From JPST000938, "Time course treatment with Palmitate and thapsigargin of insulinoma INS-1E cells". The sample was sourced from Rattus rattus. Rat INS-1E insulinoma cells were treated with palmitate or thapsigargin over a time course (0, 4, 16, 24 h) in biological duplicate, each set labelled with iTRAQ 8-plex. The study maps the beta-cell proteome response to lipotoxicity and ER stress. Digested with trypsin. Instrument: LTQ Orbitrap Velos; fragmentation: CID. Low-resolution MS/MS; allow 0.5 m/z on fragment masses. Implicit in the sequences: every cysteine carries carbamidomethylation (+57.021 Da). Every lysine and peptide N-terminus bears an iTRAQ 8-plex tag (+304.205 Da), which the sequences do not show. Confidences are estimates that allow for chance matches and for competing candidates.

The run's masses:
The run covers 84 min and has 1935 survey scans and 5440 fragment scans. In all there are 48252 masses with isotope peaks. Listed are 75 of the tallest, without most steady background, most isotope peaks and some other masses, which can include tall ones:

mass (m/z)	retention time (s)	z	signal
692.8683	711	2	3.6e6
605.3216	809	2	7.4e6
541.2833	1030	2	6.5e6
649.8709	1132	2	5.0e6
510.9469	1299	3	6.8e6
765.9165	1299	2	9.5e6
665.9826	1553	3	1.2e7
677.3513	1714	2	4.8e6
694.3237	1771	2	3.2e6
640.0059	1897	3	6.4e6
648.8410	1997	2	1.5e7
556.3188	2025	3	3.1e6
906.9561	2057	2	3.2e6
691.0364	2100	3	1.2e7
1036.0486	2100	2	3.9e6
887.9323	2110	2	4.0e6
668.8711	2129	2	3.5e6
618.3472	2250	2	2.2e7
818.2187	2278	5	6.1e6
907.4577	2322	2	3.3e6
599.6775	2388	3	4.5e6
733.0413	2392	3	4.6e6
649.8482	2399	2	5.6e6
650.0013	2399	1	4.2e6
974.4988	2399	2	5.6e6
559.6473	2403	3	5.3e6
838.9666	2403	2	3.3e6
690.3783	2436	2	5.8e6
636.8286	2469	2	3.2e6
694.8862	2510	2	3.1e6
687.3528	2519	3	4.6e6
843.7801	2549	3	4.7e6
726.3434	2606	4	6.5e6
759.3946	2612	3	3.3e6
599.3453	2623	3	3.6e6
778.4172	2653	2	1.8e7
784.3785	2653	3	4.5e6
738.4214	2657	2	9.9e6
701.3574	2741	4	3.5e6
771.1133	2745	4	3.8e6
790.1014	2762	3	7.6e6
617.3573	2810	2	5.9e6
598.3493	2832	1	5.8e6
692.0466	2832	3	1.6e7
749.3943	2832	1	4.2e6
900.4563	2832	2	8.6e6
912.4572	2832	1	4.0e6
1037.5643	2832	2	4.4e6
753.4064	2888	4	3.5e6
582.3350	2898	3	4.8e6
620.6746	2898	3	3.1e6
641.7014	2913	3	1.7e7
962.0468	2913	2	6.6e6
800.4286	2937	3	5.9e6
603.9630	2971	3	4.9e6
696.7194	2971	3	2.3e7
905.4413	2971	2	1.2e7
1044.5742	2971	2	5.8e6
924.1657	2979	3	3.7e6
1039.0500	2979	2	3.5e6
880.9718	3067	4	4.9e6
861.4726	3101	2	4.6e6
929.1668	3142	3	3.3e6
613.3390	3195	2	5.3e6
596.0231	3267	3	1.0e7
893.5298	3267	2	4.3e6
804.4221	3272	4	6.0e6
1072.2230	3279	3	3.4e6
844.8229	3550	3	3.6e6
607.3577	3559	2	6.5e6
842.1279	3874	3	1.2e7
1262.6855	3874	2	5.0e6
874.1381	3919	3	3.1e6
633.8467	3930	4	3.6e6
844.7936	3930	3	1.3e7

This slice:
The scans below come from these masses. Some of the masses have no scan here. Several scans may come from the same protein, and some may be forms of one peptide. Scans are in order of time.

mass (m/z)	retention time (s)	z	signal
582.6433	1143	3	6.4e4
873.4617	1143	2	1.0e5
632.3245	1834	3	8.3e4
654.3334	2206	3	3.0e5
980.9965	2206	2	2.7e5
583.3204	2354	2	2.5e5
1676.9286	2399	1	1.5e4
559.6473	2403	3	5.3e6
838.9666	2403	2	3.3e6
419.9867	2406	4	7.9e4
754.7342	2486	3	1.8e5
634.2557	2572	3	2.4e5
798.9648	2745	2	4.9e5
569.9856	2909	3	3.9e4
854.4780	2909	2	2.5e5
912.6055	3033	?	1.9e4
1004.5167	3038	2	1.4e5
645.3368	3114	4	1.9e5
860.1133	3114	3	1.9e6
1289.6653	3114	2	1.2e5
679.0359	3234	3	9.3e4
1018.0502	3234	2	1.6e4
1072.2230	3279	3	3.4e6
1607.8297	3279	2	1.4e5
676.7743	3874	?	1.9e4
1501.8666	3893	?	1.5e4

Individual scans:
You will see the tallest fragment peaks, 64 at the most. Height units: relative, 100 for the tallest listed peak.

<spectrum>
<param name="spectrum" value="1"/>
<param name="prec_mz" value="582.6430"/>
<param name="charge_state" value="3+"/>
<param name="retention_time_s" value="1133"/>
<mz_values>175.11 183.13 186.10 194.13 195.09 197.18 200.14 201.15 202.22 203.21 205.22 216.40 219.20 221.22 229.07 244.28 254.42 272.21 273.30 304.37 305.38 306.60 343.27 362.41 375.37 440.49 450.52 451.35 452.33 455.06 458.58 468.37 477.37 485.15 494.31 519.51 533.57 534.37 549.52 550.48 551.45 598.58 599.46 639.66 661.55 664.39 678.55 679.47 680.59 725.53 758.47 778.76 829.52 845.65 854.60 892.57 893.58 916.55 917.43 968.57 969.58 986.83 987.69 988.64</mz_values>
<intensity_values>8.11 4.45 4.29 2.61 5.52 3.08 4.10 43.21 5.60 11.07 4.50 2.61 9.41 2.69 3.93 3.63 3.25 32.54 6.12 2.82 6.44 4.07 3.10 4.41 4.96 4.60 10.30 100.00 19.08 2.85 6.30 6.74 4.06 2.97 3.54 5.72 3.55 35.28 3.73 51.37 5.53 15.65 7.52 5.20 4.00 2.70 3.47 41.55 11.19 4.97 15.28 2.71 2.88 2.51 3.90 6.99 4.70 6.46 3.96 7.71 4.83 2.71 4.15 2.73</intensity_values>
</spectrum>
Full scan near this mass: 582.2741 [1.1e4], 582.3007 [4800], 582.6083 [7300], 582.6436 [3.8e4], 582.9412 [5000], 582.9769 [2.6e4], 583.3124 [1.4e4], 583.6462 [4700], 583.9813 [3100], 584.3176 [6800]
Rank 1: GDTM[Oxidation]ENVEVK (firm)
Protein: Neurabin-1 (Ppp1r9a, O35867, Rattus norvegicus)
Explained peaks: {"y1": 451.35, "y2": 550.48, "y3": 679.47, "y5": 892.57, "b1": 362.41, "b2": 477.37, "b6": 968.57, "b7(2+)": 534.37, "b8(2+)": 598.58, "y1 M+1": 452.33, "y2 M+1": 551.45, "y3 M+1": 680.59, "y5 M+1": 893.58, "b6 M+1": 969.58}

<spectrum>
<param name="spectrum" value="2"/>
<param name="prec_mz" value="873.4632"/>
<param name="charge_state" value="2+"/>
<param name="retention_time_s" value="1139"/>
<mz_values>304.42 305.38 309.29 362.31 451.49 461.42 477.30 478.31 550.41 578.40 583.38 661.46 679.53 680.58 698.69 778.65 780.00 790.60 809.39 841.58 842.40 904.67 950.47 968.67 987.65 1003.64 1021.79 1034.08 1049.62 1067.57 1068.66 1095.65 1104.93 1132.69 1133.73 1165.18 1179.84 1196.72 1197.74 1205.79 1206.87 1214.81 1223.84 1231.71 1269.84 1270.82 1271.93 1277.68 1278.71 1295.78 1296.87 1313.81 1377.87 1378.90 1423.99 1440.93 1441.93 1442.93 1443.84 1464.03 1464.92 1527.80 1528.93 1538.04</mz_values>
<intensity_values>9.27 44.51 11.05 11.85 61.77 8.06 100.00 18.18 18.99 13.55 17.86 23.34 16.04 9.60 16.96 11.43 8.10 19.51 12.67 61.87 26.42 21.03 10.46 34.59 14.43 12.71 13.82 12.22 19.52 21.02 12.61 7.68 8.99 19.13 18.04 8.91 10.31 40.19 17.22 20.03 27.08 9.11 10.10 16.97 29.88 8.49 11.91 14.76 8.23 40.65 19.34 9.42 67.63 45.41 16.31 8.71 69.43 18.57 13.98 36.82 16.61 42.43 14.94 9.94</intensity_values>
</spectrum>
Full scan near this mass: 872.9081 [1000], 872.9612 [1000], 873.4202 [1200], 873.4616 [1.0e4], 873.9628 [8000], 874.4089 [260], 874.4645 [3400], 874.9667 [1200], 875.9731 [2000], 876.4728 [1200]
The same neutral mass as scan 1, in a different charge state and at about the same time. The peaks in common include that scan's b1, b2, b6, y1 and y3.
Rank 1: GDTM[Oxidation]ENVEVK (firm)
Protein: Neurabin-1 (Ppp1r9a, O35867, Rattus norvegicus)
Explained peaks: {"y1": 451.49, "y3": 679.53, "y4": 778.65, "y6": 1021.79, "y8": 1269.84, "b1": 362.31, "b2": 477.30, "b3": 578.40, "b6": 968.67, "b7": 1067.57, "b8": 1196.72, "b9": 1295.78, "y6-H2O": 1003.64, "b6-H2O": 950.47, "b7-H2O": 1049.62, "b9-H2O": 1277.68, "y2 or a3": 550.41, "b2 M+1": 478.31, "b7 M+1": 1068.66, "b8 M+1": 1197.74, "y8 M+1": 1270.82, "b9 M+1": 1296.87}

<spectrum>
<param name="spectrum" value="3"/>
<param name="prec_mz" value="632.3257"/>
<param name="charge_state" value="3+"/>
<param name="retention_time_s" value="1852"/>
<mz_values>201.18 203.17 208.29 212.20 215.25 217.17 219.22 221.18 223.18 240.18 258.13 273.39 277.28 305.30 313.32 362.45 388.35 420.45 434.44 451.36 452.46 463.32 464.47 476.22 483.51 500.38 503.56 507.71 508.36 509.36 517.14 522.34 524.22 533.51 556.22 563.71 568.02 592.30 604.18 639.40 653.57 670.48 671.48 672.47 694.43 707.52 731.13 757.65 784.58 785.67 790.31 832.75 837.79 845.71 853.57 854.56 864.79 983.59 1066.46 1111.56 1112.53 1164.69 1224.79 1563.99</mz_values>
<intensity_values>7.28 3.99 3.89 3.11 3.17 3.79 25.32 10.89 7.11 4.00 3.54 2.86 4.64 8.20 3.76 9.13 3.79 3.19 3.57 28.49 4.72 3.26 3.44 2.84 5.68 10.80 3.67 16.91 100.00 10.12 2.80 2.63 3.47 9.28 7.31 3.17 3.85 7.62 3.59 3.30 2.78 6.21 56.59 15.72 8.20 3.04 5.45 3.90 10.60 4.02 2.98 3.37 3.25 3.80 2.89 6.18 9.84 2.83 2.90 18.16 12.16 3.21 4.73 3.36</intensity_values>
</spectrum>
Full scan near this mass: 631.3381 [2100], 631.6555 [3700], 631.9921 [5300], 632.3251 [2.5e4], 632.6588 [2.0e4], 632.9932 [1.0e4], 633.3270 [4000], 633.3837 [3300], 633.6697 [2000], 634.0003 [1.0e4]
Rank 1: GTEDM[Oxidation]EQLYGK (firm)
Protein: tRNA-splicing endonuclease subunit Sen2 (Tsen2, Q5M954, Rattus norvegicus)
Explained peaks: {"y1": 451.36, "y2": 508.36, "y3": 671.48, "y4": 784.58, "b1": 362.45, "b2": 463.32, "b3": 592.30, "b4": 707.52, "b5": 854.56, "b6": 983.59, "b7": 1111.56, "b7(2+)": 556.22, "b9(2+)": 694.43, "y1-NH3": 434.44, "y1 M+1": 452.46, "y2 M+1": 509.36, "y3 M+1": 672.47, "y4 M+1": 785.67, "b7 M+1": 1112.53}

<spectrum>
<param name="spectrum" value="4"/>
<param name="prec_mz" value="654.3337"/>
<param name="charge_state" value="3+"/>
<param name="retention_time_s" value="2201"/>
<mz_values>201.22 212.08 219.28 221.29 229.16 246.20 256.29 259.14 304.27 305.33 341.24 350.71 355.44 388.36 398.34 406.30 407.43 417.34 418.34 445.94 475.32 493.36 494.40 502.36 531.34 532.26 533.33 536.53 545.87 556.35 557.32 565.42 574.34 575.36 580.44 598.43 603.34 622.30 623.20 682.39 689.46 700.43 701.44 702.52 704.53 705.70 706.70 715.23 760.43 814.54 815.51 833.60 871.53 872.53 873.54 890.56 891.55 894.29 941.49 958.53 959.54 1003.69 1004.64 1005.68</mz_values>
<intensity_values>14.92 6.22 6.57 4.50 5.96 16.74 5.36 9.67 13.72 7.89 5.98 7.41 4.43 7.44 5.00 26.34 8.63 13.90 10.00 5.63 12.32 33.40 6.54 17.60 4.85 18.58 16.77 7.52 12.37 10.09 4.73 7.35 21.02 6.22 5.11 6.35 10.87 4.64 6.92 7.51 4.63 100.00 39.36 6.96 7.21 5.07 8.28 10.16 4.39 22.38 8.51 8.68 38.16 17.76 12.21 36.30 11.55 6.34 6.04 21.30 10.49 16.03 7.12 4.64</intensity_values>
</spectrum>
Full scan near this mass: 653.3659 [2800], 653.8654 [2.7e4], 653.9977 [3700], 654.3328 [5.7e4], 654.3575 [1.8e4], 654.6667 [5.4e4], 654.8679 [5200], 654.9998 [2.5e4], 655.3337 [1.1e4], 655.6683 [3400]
Rank 1: TSPNEGLSGNPADLER (firm)
Protein: Plasma membrane calcium-transporting ATPase 1 (Atp2b1, P11505, Rattus norvegicus)
Explained peaks: {"y2": 304.27, "y3": 417.34, "y4": 532.26, "y5": 603.34, "y6": 700.43, "y6(2+)": 350.71, "y7": 814.54, "y8": 871.53, "y9": 958.53, "y10(2+)": 536.53, "b1": 406.30, "b2": 493.36, "b4": 704.53, "b5": 833.60, "b6": 890.56, "b7": 1003.69, "b7(2+)": 502.36, "b8(2+)": 545.87, "b9(2+)": 574.34, "y6-H2O": 682.39, "y9-NH3": 941.49, "b2-H2O": 475.32, "b1 M+1": 407.43, "b2 M+1": 494.40, "y6 M+1": 701.44, "b6 M+1": 891.55, "y9 M+1": 959.54, "b7 M+1": 1004.64}

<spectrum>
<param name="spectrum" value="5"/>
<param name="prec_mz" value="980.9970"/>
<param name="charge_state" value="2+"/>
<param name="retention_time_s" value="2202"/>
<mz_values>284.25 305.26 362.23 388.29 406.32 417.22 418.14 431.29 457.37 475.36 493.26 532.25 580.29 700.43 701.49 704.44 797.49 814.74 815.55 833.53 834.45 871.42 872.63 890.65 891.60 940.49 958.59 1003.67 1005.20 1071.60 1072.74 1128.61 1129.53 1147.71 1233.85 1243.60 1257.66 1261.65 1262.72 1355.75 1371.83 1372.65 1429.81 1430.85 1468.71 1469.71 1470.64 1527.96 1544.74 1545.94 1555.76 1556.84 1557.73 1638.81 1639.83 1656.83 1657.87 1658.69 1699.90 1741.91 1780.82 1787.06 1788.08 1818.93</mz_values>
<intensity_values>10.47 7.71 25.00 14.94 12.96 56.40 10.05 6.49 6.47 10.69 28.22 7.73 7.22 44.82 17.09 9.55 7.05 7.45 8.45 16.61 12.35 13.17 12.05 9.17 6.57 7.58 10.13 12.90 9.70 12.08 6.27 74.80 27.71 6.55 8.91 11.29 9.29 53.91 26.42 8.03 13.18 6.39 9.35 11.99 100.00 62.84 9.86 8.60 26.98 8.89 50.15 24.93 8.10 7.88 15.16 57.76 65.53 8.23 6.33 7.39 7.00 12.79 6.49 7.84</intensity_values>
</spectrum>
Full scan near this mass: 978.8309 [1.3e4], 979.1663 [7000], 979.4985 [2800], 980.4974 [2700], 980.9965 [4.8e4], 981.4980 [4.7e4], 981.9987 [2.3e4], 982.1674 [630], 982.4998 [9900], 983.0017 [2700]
The same neutral mass as scan 4, at another charge and at about the same time. Recurring here: that scan's b5, b6, b7, y3, y4, y6, y8 and y9.
Rank 1: TSPNEGLSGNPADLER (firm)
Protein: Plasma membrane calcium-transporting ATPase 1 (Atp2b1, P11505, Rattus norvegicus)
Explained peaks: {"y3": 417.22, "y4": 532.25, "y6": 700.43, "y8": 871.42, "y9": 958.59, "y10": 1071.60, "y11": 1128.61, "y12": 1257.66, "y13": 1371.83, "y14": 1468.71, "y15": 1555.76, "b1": 406.32, "b2": 493.26, "b4": 704.44, "b5": 833.53, "b6": 890.65, "b7": 1003.67, "b9": 1147.71, "b10": 1261.65, "b12": 1429.81, "b13": 1544.74, "b14": 1657.87, "b15": 1787.06, "y7-NH3": 797.49, "y9-H2O": 940.49, "b2-H2O": 475.36, "b5-H2O": 815.55, "b10-H2O": 1243.60, "b14-H2O": 1639.83, "y3 M+1": 418.14, "y6 M+1": 701.49, "b6 M+1": 891.60, "y11 M+1": 1129.53, "b10 M+1": 1262.72, "y13 M+1": 1372.65, "y14 M+1": 1469.71, "b13 M+1": 1545.94, "y15 M+1": 1556.84, "b14 M+1": 1658.69, "b15 M+1": 1788.08}

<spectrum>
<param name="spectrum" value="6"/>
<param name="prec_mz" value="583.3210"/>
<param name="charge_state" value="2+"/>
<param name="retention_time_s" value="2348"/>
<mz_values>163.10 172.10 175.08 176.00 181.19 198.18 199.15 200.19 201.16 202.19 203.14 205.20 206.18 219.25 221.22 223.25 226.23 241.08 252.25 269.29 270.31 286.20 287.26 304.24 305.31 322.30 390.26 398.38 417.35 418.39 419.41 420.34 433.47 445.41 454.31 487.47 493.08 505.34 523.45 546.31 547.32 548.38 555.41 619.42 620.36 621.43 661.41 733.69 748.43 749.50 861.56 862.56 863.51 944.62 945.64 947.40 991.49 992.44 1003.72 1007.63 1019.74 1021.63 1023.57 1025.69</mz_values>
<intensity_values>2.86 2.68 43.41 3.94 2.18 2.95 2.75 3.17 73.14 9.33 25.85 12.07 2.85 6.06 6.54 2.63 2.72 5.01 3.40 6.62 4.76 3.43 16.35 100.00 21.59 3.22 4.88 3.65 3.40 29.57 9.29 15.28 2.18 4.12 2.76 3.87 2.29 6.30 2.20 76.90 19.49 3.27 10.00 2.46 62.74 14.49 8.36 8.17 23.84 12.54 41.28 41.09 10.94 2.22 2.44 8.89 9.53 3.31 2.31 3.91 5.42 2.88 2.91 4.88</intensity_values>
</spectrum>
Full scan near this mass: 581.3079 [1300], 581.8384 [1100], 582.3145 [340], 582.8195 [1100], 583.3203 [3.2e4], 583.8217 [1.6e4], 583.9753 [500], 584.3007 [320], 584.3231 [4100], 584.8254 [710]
Rank 1: ISDLEER (good) / LSDLEER (speculative) / LSDIEER (speculative)
Protein: Myosin-10 (Myh10, Q9JLT0, Rattus norvegicus) (or a close relative)
Explained peaks for the leading candidate: {"y1": 175.08, "y2": 304.24, "y4": 546.31, "y5": 661.41, "y6": 748.43, "b1": 418.39, "b2": 505.34, "b3": 620.36, "b6": 991.49, "y2-H2O": 286.20, "y2-NH3": 287.26, "b2-H2O": 487.47, "b1 M+1": 419.41, "y4 M+1": 547.32, "b3 M+1": 621.43, "y6 M+1": 749.50, "b6 M+1": 992.44}

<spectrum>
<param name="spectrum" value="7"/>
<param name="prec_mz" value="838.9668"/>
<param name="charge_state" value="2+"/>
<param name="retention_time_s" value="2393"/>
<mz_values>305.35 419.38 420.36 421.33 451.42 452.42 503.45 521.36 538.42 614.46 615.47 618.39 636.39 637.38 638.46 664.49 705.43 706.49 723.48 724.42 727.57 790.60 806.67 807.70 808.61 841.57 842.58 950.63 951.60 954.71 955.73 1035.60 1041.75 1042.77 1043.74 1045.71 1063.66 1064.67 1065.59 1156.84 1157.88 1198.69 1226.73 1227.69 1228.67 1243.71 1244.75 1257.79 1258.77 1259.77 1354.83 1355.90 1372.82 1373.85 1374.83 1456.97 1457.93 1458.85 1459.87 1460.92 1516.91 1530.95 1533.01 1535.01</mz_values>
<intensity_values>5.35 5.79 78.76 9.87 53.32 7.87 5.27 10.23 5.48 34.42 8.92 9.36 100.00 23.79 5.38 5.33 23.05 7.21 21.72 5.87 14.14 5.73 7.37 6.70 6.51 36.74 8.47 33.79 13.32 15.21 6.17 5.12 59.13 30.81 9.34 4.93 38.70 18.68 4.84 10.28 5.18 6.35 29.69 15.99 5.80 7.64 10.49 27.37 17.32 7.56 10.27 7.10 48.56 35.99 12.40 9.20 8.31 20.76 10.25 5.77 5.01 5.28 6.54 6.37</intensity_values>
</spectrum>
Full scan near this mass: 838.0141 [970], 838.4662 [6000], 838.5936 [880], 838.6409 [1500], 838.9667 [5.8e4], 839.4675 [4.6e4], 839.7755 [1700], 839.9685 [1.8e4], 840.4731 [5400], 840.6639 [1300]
Rank 1: DTDSINLYK (firm)
Protein: Exportin-1 (Xpo1, Q80U96, Rattus norvegicus)
Explained peaks: {"y1": 451.42, "y2": 614.46, "y3": 727.57, "y4": 841.57, "y5": 954.71, "y6": 1041.75, "y7": 1156.84, "y8": 1257.79, "b1": 420.36, "b2": 521.36, "b3": 636.39, "b4": 723.48, "b6": 950.63, "b7": 1063.66, "b8": 1226.73, "b2-H2O": 503.45, "b3-H2O": 618.39, "b4-H2O": 705.43, "b7-H2O": 1045.71, "a7": 1035.60, "a8": 1198.69, "b1 M+1": 421.33, "y1 M+1": 452.42, "y2 M+1": 615.47, "b3 M+1": 637.38, "b4-H2O M+1": 706.49, "b4 M+1": 724.42, "y4 M+1": 842.58, "b6 M+1": 951.60, "y5 M+1": 955.73, "y6 M+1": 1042.77, "b7 M+1": 1064.67, "y7 M+1": 1157.88, "b8 M+1": 1227.69, "y8 M+1": 1258.77}

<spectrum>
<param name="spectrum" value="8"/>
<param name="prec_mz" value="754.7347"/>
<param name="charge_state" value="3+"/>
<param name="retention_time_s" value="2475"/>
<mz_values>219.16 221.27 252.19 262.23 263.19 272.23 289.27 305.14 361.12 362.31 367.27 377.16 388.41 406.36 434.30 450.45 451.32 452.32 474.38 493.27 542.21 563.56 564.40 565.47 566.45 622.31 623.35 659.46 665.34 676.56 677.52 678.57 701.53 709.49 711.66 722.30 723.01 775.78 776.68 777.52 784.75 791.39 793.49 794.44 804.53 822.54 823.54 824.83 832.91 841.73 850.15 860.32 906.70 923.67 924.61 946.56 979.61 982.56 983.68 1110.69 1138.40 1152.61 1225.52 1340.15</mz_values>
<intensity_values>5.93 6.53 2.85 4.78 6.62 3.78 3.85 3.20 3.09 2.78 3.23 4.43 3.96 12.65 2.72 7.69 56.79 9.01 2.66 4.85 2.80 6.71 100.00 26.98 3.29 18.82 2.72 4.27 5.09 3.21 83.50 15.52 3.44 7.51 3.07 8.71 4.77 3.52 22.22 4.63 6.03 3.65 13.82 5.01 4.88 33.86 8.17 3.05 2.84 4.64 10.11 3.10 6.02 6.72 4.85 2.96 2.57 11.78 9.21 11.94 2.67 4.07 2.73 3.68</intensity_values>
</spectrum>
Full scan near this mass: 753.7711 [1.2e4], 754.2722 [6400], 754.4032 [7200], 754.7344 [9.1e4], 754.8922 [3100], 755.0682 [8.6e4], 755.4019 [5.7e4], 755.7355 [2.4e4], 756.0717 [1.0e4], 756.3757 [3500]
Rank 1: TSESLCQN[Deamidated]NM[Oxidation]VILK (fair) / TSESLCQNN[Deamidated]M[Oxidation]VILK (speculative)
Protein: Exportin-1 (Xpo1, Q80U96, Rattus norvegicus)
Explained peaks for the leading candidate: {"y1": 451.32, "y2": 564.40, "y3": 677.52, "y4": 776.68, "y5": 923.67, "y7": 1152.61, "b1": 406.36, "b2": 493.27, "b3": 622.31, "b4": 709.49, "b5": 822.54, "b6": 982.56, "b7": 1110.69, "b8": 1225.52, "b11(2+)": 793.49, "b12(2+)": 850.15, "b5-H2O": 804.53, "y1 M+1": 452.32, "y2 M+1": 565.47, "b3 M+1": 623.35, "y3 M+1": 678.57, "b5 M+1": 823.54, "y5 M+1": 924.61, "b6 M+1": 983.68}

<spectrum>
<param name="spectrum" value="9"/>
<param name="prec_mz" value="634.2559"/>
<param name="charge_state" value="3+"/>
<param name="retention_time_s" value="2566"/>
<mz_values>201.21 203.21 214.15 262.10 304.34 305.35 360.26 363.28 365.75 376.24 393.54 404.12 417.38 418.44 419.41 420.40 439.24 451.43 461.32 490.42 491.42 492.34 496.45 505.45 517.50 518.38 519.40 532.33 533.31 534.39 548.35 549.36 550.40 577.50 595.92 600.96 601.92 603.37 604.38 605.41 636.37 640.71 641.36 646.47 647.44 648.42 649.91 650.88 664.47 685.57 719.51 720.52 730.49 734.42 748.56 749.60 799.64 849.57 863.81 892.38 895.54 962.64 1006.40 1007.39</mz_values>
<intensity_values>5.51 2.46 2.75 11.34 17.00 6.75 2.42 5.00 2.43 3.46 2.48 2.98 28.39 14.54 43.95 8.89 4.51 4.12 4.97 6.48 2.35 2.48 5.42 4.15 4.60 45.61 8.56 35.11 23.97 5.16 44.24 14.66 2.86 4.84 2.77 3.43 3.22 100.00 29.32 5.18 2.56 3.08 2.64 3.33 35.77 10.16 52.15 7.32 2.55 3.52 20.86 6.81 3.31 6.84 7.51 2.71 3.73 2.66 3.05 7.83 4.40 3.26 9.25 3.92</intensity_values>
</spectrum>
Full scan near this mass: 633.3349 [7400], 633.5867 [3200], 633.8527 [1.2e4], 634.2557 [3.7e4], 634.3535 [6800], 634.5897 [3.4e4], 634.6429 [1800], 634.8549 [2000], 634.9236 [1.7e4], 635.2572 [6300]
Rank 1: unidentified

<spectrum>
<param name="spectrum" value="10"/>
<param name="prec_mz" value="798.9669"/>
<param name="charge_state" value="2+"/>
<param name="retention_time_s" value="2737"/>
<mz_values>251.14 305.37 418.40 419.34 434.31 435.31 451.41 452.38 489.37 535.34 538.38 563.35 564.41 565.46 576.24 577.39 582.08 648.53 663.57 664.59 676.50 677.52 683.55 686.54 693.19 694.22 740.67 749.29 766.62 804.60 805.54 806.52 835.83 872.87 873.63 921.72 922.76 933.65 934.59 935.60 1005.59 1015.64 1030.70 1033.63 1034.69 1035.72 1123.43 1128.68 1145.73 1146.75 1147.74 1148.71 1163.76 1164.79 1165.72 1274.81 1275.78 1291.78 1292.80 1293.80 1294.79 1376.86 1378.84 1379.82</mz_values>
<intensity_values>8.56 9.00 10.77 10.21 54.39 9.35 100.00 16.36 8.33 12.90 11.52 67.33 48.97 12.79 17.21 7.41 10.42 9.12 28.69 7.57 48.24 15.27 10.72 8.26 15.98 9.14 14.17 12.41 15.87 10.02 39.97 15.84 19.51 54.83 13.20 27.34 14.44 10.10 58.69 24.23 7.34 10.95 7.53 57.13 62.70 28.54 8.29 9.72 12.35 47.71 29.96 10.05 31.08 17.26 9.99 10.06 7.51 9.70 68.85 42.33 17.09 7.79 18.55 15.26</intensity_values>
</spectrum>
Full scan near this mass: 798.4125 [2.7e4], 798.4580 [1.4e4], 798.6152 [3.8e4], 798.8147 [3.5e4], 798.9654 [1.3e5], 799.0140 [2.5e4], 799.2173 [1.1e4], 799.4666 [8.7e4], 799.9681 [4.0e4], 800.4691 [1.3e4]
Rank 1: EELEEVIK (tentative) / EEIEEVLK (tentative)
Protein: Proteasome subunit alpha type-5 (Psma5, P34064, Rattus norvegicus)
Explained peaks for the leading candidate: {"y1": 451.41, "y3": 663.57, "y5": 921.72, "y6": 1034.69, "y7": 1163.76, "b1": 434.31, "b2": 563.35, "b3": 676.50, "b4": 805.54, "b5": 934.59, "b6": 1033.63, "b7": 1146.75, "y7-H2O": 1145.73, "b6-H2O": 1015.64, "b7-H2O": 1128.68, "a2": 535.34, "a3": 648.53, "a6": 1005.59, "b1 M+1": 435.31, "y1 M+1": 452.38, "y3 M+1": 664.59, "b3 M+1": 677.52, "b4 M+1": 806.52, "y5 M+1": 922.76, "b5 M+1": 935.60, "y6 M+1": 1035.72, "b7 M+1": 1147.74, "y7 M+1": 1164.79}

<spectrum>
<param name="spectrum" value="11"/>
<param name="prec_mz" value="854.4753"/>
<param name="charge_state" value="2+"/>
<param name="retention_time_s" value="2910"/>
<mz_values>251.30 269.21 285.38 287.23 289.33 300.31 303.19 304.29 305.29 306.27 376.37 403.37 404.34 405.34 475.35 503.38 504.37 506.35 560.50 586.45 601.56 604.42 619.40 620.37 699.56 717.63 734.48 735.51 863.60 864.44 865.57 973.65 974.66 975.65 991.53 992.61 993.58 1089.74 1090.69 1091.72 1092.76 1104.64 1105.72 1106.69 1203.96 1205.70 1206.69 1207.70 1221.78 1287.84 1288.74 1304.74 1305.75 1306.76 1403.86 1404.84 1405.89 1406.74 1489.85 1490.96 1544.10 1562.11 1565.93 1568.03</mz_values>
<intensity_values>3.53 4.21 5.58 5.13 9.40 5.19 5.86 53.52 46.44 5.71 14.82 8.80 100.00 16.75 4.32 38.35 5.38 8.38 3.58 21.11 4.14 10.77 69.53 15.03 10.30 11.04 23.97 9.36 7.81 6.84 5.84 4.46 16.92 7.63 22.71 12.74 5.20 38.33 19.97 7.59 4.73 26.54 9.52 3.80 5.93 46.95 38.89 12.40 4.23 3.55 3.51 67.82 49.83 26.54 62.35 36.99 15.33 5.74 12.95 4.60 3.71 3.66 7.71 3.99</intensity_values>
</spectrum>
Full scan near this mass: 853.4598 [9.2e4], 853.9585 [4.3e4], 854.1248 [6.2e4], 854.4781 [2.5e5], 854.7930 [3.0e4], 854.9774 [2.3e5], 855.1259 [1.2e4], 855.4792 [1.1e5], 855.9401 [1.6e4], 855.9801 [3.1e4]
Rank 1: VVTLQEDITTER (firm)
Protein: pre-rRNA 2'-O-ribose RNA methyltransferase FTSJ3 (Ftsj3, Q5RJT2, Rattus norvegicus)
Explained peaks: {"y2": 304.29, "y4": 506.35, "y5": 619.40, "y6": 734.48, "y7": 863.60, "y8": 991.53, "y9": 1104.64, "y10": 1205.70, "y11": 1304.74, "b1": 404.34, "b2": 503.38, "b3": 604.42, "b4": 717.63, "b6": 974.66, "b7": 1089.74, "y2-NH3": 287.23, "y8-H2O": 973.65, "y11-NH3": 1287.84, "b3-H2O": 586.45, "b4-H2O": 699.56, "a1": 376.37, "a2": 475.35, "b2 M+1": 504.37, "y5 M+1": 620.37, "y6 M+1": 735.51, "b6 M+1": 975.65, "y8 M+1": 992.61, "b7 M+1": 1090.69, "y9 M+1": 1105.72, "y10 M+1": 1206.69, "y11-NH3 M+1": 1288.74, "y11 M+1": 1305.75}

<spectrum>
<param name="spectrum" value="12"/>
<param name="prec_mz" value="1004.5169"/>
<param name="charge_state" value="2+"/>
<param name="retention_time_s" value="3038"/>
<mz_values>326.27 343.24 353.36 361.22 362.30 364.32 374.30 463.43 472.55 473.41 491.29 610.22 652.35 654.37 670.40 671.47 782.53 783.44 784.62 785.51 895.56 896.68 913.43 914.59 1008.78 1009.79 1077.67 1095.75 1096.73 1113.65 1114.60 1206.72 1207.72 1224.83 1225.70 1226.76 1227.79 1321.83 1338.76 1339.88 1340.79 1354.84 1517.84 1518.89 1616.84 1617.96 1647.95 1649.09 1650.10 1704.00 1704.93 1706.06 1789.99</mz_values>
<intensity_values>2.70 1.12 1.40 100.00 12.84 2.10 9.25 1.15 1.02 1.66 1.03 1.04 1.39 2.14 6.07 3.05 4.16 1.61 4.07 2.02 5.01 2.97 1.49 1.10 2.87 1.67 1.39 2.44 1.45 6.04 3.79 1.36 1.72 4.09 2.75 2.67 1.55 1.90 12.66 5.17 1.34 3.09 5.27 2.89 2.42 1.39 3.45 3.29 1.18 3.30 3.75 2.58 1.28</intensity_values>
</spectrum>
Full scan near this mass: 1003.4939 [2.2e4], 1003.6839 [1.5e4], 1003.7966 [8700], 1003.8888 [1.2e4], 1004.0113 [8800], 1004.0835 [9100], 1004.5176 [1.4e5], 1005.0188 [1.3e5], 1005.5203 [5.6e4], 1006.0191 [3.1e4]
Rank 1: SVYQLLSENPPDGER (firm)
Protein: THO complex subunit 1 (Thoc1, A0ABK0LAE4, Rattus norvegicus)
Explained peaks: {"y3": 361.22, "y6": 670.40, "y7": 784.62, "y10": 1113.65, "y12": 1354.84, "y13": 1517.84, "y14": 1616.84, "b3": 654.37, "b4": 782.53, "b6": 1008.78, "b7": 1095.75, "b8": 1224.83, "b9": 1338.76, "b12": 1647.95, "b13": 1704.93, "a1": 364.32, "y3 M+1": 362.30, "y6 M+1": 671.47, "b4 M+1": 783.44, "y7 M+1": 785.51, "b6 M+1": 1009.79, "y10 M+1": 1114.60, "b8 M+1": 1225.70, "b9 M+1": 1339.88, "y13 M+1": 1518.89, "y14 M+1": 1617.96, "b12 M+1": 1649.09, "b13 M+1": 1706.06}

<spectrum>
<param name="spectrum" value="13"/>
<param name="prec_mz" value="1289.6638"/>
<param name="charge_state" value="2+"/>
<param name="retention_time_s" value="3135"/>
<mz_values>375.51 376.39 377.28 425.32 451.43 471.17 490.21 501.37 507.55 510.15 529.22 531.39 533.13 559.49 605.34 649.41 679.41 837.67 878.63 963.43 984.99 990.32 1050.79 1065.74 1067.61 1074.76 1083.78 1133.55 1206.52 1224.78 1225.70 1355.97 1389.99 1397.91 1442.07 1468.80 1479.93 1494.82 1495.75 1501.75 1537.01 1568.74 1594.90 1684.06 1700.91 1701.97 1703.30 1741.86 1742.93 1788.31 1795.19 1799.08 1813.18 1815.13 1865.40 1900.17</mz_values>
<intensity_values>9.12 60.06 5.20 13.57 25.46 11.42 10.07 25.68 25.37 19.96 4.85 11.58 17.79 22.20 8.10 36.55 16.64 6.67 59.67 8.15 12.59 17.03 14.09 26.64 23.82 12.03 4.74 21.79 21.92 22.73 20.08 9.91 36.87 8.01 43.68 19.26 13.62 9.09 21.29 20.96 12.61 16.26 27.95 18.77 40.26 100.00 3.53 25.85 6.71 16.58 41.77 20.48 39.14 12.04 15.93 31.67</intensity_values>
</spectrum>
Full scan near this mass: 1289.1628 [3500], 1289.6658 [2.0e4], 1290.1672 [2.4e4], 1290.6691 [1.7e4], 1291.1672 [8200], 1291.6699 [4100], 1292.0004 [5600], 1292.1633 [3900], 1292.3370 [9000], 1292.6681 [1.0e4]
Rank 1: ANCIDSTASAEAVFASEVK (firm)
Protein: rRNA 2'-O-methyltransferase fibrillarin (Fbl, P22509, Rattus norvegicus)
Explained peaks: {"y1": 451.43, "y3": 679.41, "y5": 837.67, "y7": 1083.78, "y11": 1442.07, "y14": 1700.91, "b1": 376.39, "b2": 490.21, "b5": 878.63, "b9": 1224.78, "b12": 1495.75, "b13": 1594.90, "b14": 1741.86, "b15": 1813.18, "b16": 1900.17, "y7-H2O": 1065.74, "y14-NH3": 1684.06, "y15-NH3": 1799.08, "b1 M+1": 377.28, "b9 M+1": 1225.70, "b14 M+1": 1742.93}

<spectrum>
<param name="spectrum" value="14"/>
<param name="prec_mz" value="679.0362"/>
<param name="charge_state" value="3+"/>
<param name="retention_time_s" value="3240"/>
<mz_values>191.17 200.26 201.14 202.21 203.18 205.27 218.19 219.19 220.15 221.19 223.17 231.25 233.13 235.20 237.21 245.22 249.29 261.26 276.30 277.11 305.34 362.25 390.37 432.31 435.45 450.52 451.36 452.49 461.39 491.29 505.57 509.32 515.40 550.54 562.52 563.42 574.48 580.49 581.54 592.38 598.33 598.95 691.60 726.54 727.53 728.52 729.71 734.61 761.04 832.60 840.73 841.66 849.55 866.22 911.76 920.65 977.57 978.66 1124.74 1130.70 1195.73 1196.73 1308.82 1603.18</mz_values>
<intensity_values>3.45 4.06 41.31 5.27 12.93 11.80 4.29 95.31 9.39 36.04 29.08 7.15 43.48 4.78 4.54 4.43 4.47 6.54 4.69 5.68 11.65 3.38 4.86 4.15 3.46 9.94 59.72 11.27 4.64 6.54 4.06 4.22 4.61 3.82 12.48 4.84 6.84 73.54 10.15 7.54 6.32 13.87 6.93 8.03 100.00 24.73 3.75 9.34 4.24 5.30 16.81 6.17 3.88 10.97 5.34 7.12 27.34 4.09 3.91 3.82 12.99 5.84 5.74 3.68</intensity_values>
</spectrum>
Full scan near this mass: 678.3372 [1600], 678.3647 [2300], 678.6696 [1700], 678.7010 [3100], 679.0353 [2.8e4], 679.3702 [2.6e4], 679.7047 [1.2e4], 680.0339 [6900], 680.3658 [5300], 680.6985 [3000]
Rank 1: ESAAADAGFALFEK (firm)
Protein: RNA-binding protein 5 (Rbm5, B2GV05, Rattus norvegicus)
Explained peaks: {"y1": 451.36, "y2": 580.49, "y3": 727.53, "y4": 840.73, "y5": 911.76, "b3": 592.38, "b5": 734.61, "b6": 849.55, "b7": 920.65, "b8": 977.57, "b9": 1124.74, "b10": 1195.73, "b10(2+)": 598.33, "b11": 1308.82, "y2-H2O": 562.52, "b3-H2O": 574.48, "y1 M+1": 452.49, "y2 M+1": 581.54, "y4 M+1": 841.66, "b8 M+1": 978.66, "b10 M+1": 1196.73}

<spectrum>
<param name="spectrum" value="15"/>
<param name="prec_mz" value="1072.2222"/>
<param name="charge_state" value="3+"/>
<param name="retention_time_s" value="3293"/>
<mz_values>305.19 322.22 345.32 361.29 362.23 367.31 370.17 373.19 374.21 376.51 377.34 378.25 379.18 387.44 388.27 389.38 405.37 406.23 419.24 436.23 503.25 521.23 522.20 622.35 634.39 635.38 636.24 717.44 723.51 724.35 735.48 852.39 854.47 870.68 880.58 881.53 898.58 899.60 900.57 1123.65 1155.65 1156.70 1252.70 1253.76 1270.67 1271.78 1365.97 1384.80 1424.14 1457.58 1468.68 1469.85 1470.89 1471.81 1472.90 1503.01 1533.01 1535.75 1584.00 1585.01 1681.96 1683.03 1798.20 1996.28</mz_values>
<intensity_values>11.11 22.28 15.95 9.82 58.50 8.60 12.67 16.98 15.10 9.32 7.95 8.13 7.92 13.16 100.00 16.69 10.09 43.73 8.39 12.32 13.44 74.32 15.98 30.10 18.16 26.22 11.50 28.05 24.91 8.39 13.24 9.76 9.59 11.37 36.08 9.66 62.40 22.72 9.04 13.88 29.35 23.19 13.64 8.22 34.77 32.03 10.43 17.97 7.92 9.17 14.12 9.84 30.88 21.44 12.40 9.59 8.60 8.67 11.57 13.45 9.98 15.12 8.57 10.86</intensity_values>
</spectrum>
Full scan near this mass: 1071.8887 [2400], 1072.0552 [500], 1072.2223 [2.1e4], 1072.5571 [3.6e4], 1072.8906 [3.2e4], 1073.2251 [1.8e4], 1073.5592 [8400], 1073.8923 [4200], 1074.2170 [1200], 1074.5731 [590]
Rank 1: TDITYPAGFM[Oxidation]DVISIDKTGENFR (firm)
Protein: Small ribosomal subunit protein eS4 (Rps4x, P62703, Rattus norvegicus)
Explained peaks: {"y2": 322.22, "y3": 436.23, "y5": 622.35, "y6": 723.51, "y6(2+)": 362.23, "y7": 1155.65, "y10": 1470.89, "y11": 1584.00, "y12": 1683.03, "b1": 406.23, "b2": 521.23, "b3": 634.39, "b4": 735.48, "b5": 898.58, "b8": 1123.65, "y2-NH3": 305.19, "y3-NH3": 419.24, "b2-H2O": 503.25, "b4-H2O": 717.44, "b5-H2O": 880.58, "a1": 378.25, "b9-H2O or y8-H2O": 1252.70, "y8 or b9": 1270.67, "b2 M+1": 522.20, "y6 M+1": 724.35, "b5-H2O M+1": 881.53, "y7 M+1": 1156.70, "y10 M+1": 1471.81, "y11 M+1": 1585.01}

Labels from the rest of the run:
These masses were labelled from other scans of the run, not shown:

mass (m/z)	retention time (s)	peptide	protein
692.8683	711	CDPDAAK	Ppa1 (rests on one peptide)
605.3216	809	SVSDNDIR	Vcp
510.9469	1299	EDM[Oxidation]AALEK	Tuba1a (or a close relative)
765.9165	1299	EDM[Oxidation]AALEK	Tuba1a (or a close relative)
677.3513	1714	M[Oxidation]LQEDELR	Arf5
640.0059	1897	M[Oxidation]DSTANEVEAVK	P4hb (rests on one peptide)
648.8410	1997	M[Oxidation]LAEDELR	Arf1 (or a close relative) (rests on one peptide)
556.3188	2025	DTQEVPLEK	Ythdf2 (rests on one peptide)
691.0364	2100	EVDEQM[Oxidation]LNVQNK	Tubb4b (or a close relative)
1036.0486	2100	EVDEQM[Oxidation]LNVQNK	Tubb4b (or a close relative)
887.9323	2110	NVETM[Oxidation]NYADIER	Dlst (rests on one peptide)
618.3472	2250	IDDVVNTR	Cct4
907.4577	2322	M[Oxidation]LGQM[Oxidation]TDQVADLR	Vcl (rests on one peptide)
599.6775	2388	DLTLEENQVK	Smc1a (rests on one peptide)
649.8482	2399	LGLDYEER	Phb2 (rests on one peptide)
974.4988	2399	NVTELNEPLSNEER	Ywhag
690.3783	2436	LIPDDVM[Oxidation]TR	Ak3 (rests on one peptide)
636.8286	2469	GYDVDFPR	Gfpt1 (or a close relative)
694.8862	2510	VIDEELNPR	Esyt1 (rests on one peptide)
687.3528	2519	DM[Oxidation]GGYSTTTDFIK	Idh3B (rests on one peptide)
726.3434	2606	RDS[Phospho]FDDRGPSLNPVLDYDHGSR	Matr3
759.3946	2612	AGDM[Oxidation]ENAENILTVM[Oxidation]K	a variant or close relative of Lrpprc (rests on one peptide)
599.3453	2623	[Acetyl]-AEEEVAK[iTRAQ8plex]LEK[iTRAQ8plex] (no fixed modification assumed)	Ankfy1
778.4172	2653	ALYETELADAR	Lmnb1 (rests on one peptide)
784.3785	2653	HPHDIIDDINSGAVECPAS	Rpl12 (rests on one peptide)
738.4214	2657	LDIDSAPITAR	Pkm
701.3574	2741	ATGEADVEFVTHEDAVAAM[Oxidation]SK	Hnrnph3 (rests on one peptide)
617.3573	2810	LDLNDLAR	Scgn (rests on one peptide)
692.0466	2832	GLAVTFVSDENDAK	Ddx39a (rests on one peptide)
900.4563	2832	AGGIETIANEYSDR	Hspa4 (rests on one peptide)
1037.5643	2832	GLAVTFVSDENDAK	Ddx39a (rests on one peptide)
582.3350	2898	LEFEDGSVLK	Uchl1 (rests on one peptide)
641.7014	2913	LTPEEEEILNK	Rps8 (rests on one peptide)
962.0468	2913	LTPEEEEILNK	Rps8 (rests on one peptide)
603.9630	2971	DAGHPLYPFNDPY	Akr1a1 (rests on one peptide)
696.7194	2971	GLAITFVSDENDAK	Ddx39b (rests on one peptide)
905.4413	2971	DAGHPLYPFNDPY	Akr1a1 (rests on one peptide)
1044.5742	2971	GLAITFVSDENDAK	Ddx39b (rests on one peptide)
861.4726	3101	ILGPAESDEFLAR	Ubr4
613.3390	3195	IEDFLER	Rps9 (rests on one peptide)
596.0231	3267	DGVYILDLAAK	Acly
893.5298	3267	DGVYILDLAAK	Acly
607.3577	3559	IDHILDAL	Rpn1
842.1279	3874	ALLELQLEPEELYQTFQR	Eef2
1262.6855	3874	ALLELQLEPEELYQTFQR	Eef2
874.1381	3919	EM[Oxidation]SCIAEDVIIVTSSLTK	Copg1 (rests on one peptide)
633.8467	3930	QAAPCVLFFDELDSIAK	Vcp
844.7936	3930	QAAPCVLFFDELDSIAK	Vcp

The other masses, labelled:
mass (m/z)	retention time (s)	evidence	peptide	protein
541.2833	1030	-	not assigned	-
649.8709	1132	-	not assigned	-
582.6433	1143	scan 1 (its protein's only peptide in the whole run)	GDTM[Oxidation]ENVEVK	Ppp1r9a (rests on one peptide)
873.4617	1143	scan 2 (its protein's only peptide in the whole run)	GDTM[Oxidation]ENVEVK	Ppp1r9a (rests on one peptide)
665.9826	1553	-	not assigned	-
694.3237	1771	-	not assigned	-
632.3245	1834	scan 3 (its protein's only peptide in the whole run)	GTEDM[Oxidation]EQLYGK	Tsen2 (rests on one peptide)
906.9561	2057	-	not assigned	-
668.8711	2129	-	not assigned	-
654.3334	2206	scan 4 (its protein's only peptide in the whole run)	TSPNEGLSGNPADLER	Atp2b1 (rests on one peptide)
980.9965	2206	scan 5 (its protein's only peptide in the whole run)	TSPNEGLSGNPADLER	Atp2b1 (rests on one peptide)
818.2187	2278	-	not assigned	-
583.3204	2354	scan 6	ISDLEER	Myh10 (or a close relative)
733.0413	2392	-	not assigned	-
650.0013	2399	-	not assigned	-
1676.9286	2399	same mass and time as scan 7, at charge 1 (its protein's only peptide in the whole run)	DTDSINLYK	Xpo1 (rests on one peptide)
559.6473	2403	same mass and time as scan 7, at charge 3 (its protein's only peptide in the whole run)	DTDSINLYK	Xpo1 (rests on one peptide)
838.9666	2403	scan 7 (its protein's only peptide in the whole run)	DTDSINLYK	Xpo1 (rests on one peptide)
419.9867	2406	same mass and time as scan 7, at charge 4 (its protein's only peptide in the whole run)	DTDSINLYK	Xpo1 (rests on one peptide)
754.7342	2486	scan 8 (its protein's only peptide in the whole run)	TSESLCQN[Deamidated]NM[Oxidation]VILK (uncertain)	Xpo1 (rests on one peptide)
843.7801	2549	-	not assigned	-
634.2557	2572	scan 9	not assigned	-
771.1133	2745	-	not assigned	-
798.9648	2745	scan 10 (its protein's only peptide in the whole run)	EELEEVIK (I or L uncertain)	Psma5 (rests on one peptide)
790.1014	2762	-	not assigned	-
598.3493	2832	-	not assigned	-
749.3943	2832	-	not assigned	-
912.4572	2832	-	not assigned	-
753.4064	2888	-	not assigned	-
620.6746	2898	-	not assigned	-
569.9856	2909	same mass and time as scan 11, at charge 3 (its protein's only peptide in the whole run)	VVTLQEDITTER	Ftsj3 (rests on one peptide)
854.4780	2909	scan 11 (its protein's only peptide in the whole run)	VVTLQEDITTER	Ftsj3 (rests on one peptide)
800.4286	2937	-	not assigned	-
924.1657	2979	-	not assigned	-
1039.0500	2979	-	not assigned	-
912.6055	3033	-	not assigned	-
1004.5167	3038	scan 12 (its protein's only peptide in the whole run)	SVYQLLSENPPDGER	Thoc1 (rests on one peptide)
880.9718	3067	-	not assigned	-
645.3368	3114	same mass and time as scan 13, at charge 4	ANCIDSTASAEAVFASEVK	Fbl
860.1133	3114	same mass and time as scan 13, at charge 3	ANCIDSTASAEAVFASEVK	Fbl
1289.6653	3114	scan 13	ANCIDSTASAEAVFASEVK	Fbl
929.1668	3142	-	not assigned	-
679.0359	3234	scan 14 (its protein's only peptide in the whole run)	ESAAADAGFALFEK	Rbm5 (rests on one peptide)
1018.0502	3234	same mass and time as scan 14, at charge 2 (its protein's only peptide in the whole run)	ESAAADAGFALFEK	Rbm5 (rests on one peptide)
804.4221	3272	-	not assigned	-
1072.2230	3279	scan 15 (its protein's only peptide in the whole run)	TDITYPAGFM[Oxidation]DVISIDKTGENFR	Rps4x (rests on one peptide)
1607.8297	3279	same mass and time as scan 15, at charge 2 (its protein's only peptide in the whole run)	TDITYPAGFM[Oxidation]DVISIDKTGENFR	Rps4x (rests on one peptide)
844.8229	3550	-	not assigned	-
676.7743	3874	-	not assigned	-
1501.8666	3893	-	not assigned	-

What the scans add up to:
- Scans 7 and 8: 2 peptides of Exportin-1 (Xpo1, Q80U96, Rattus norvegicus). These scans cover residues 159-172 and 447-455 of its 1071 residues.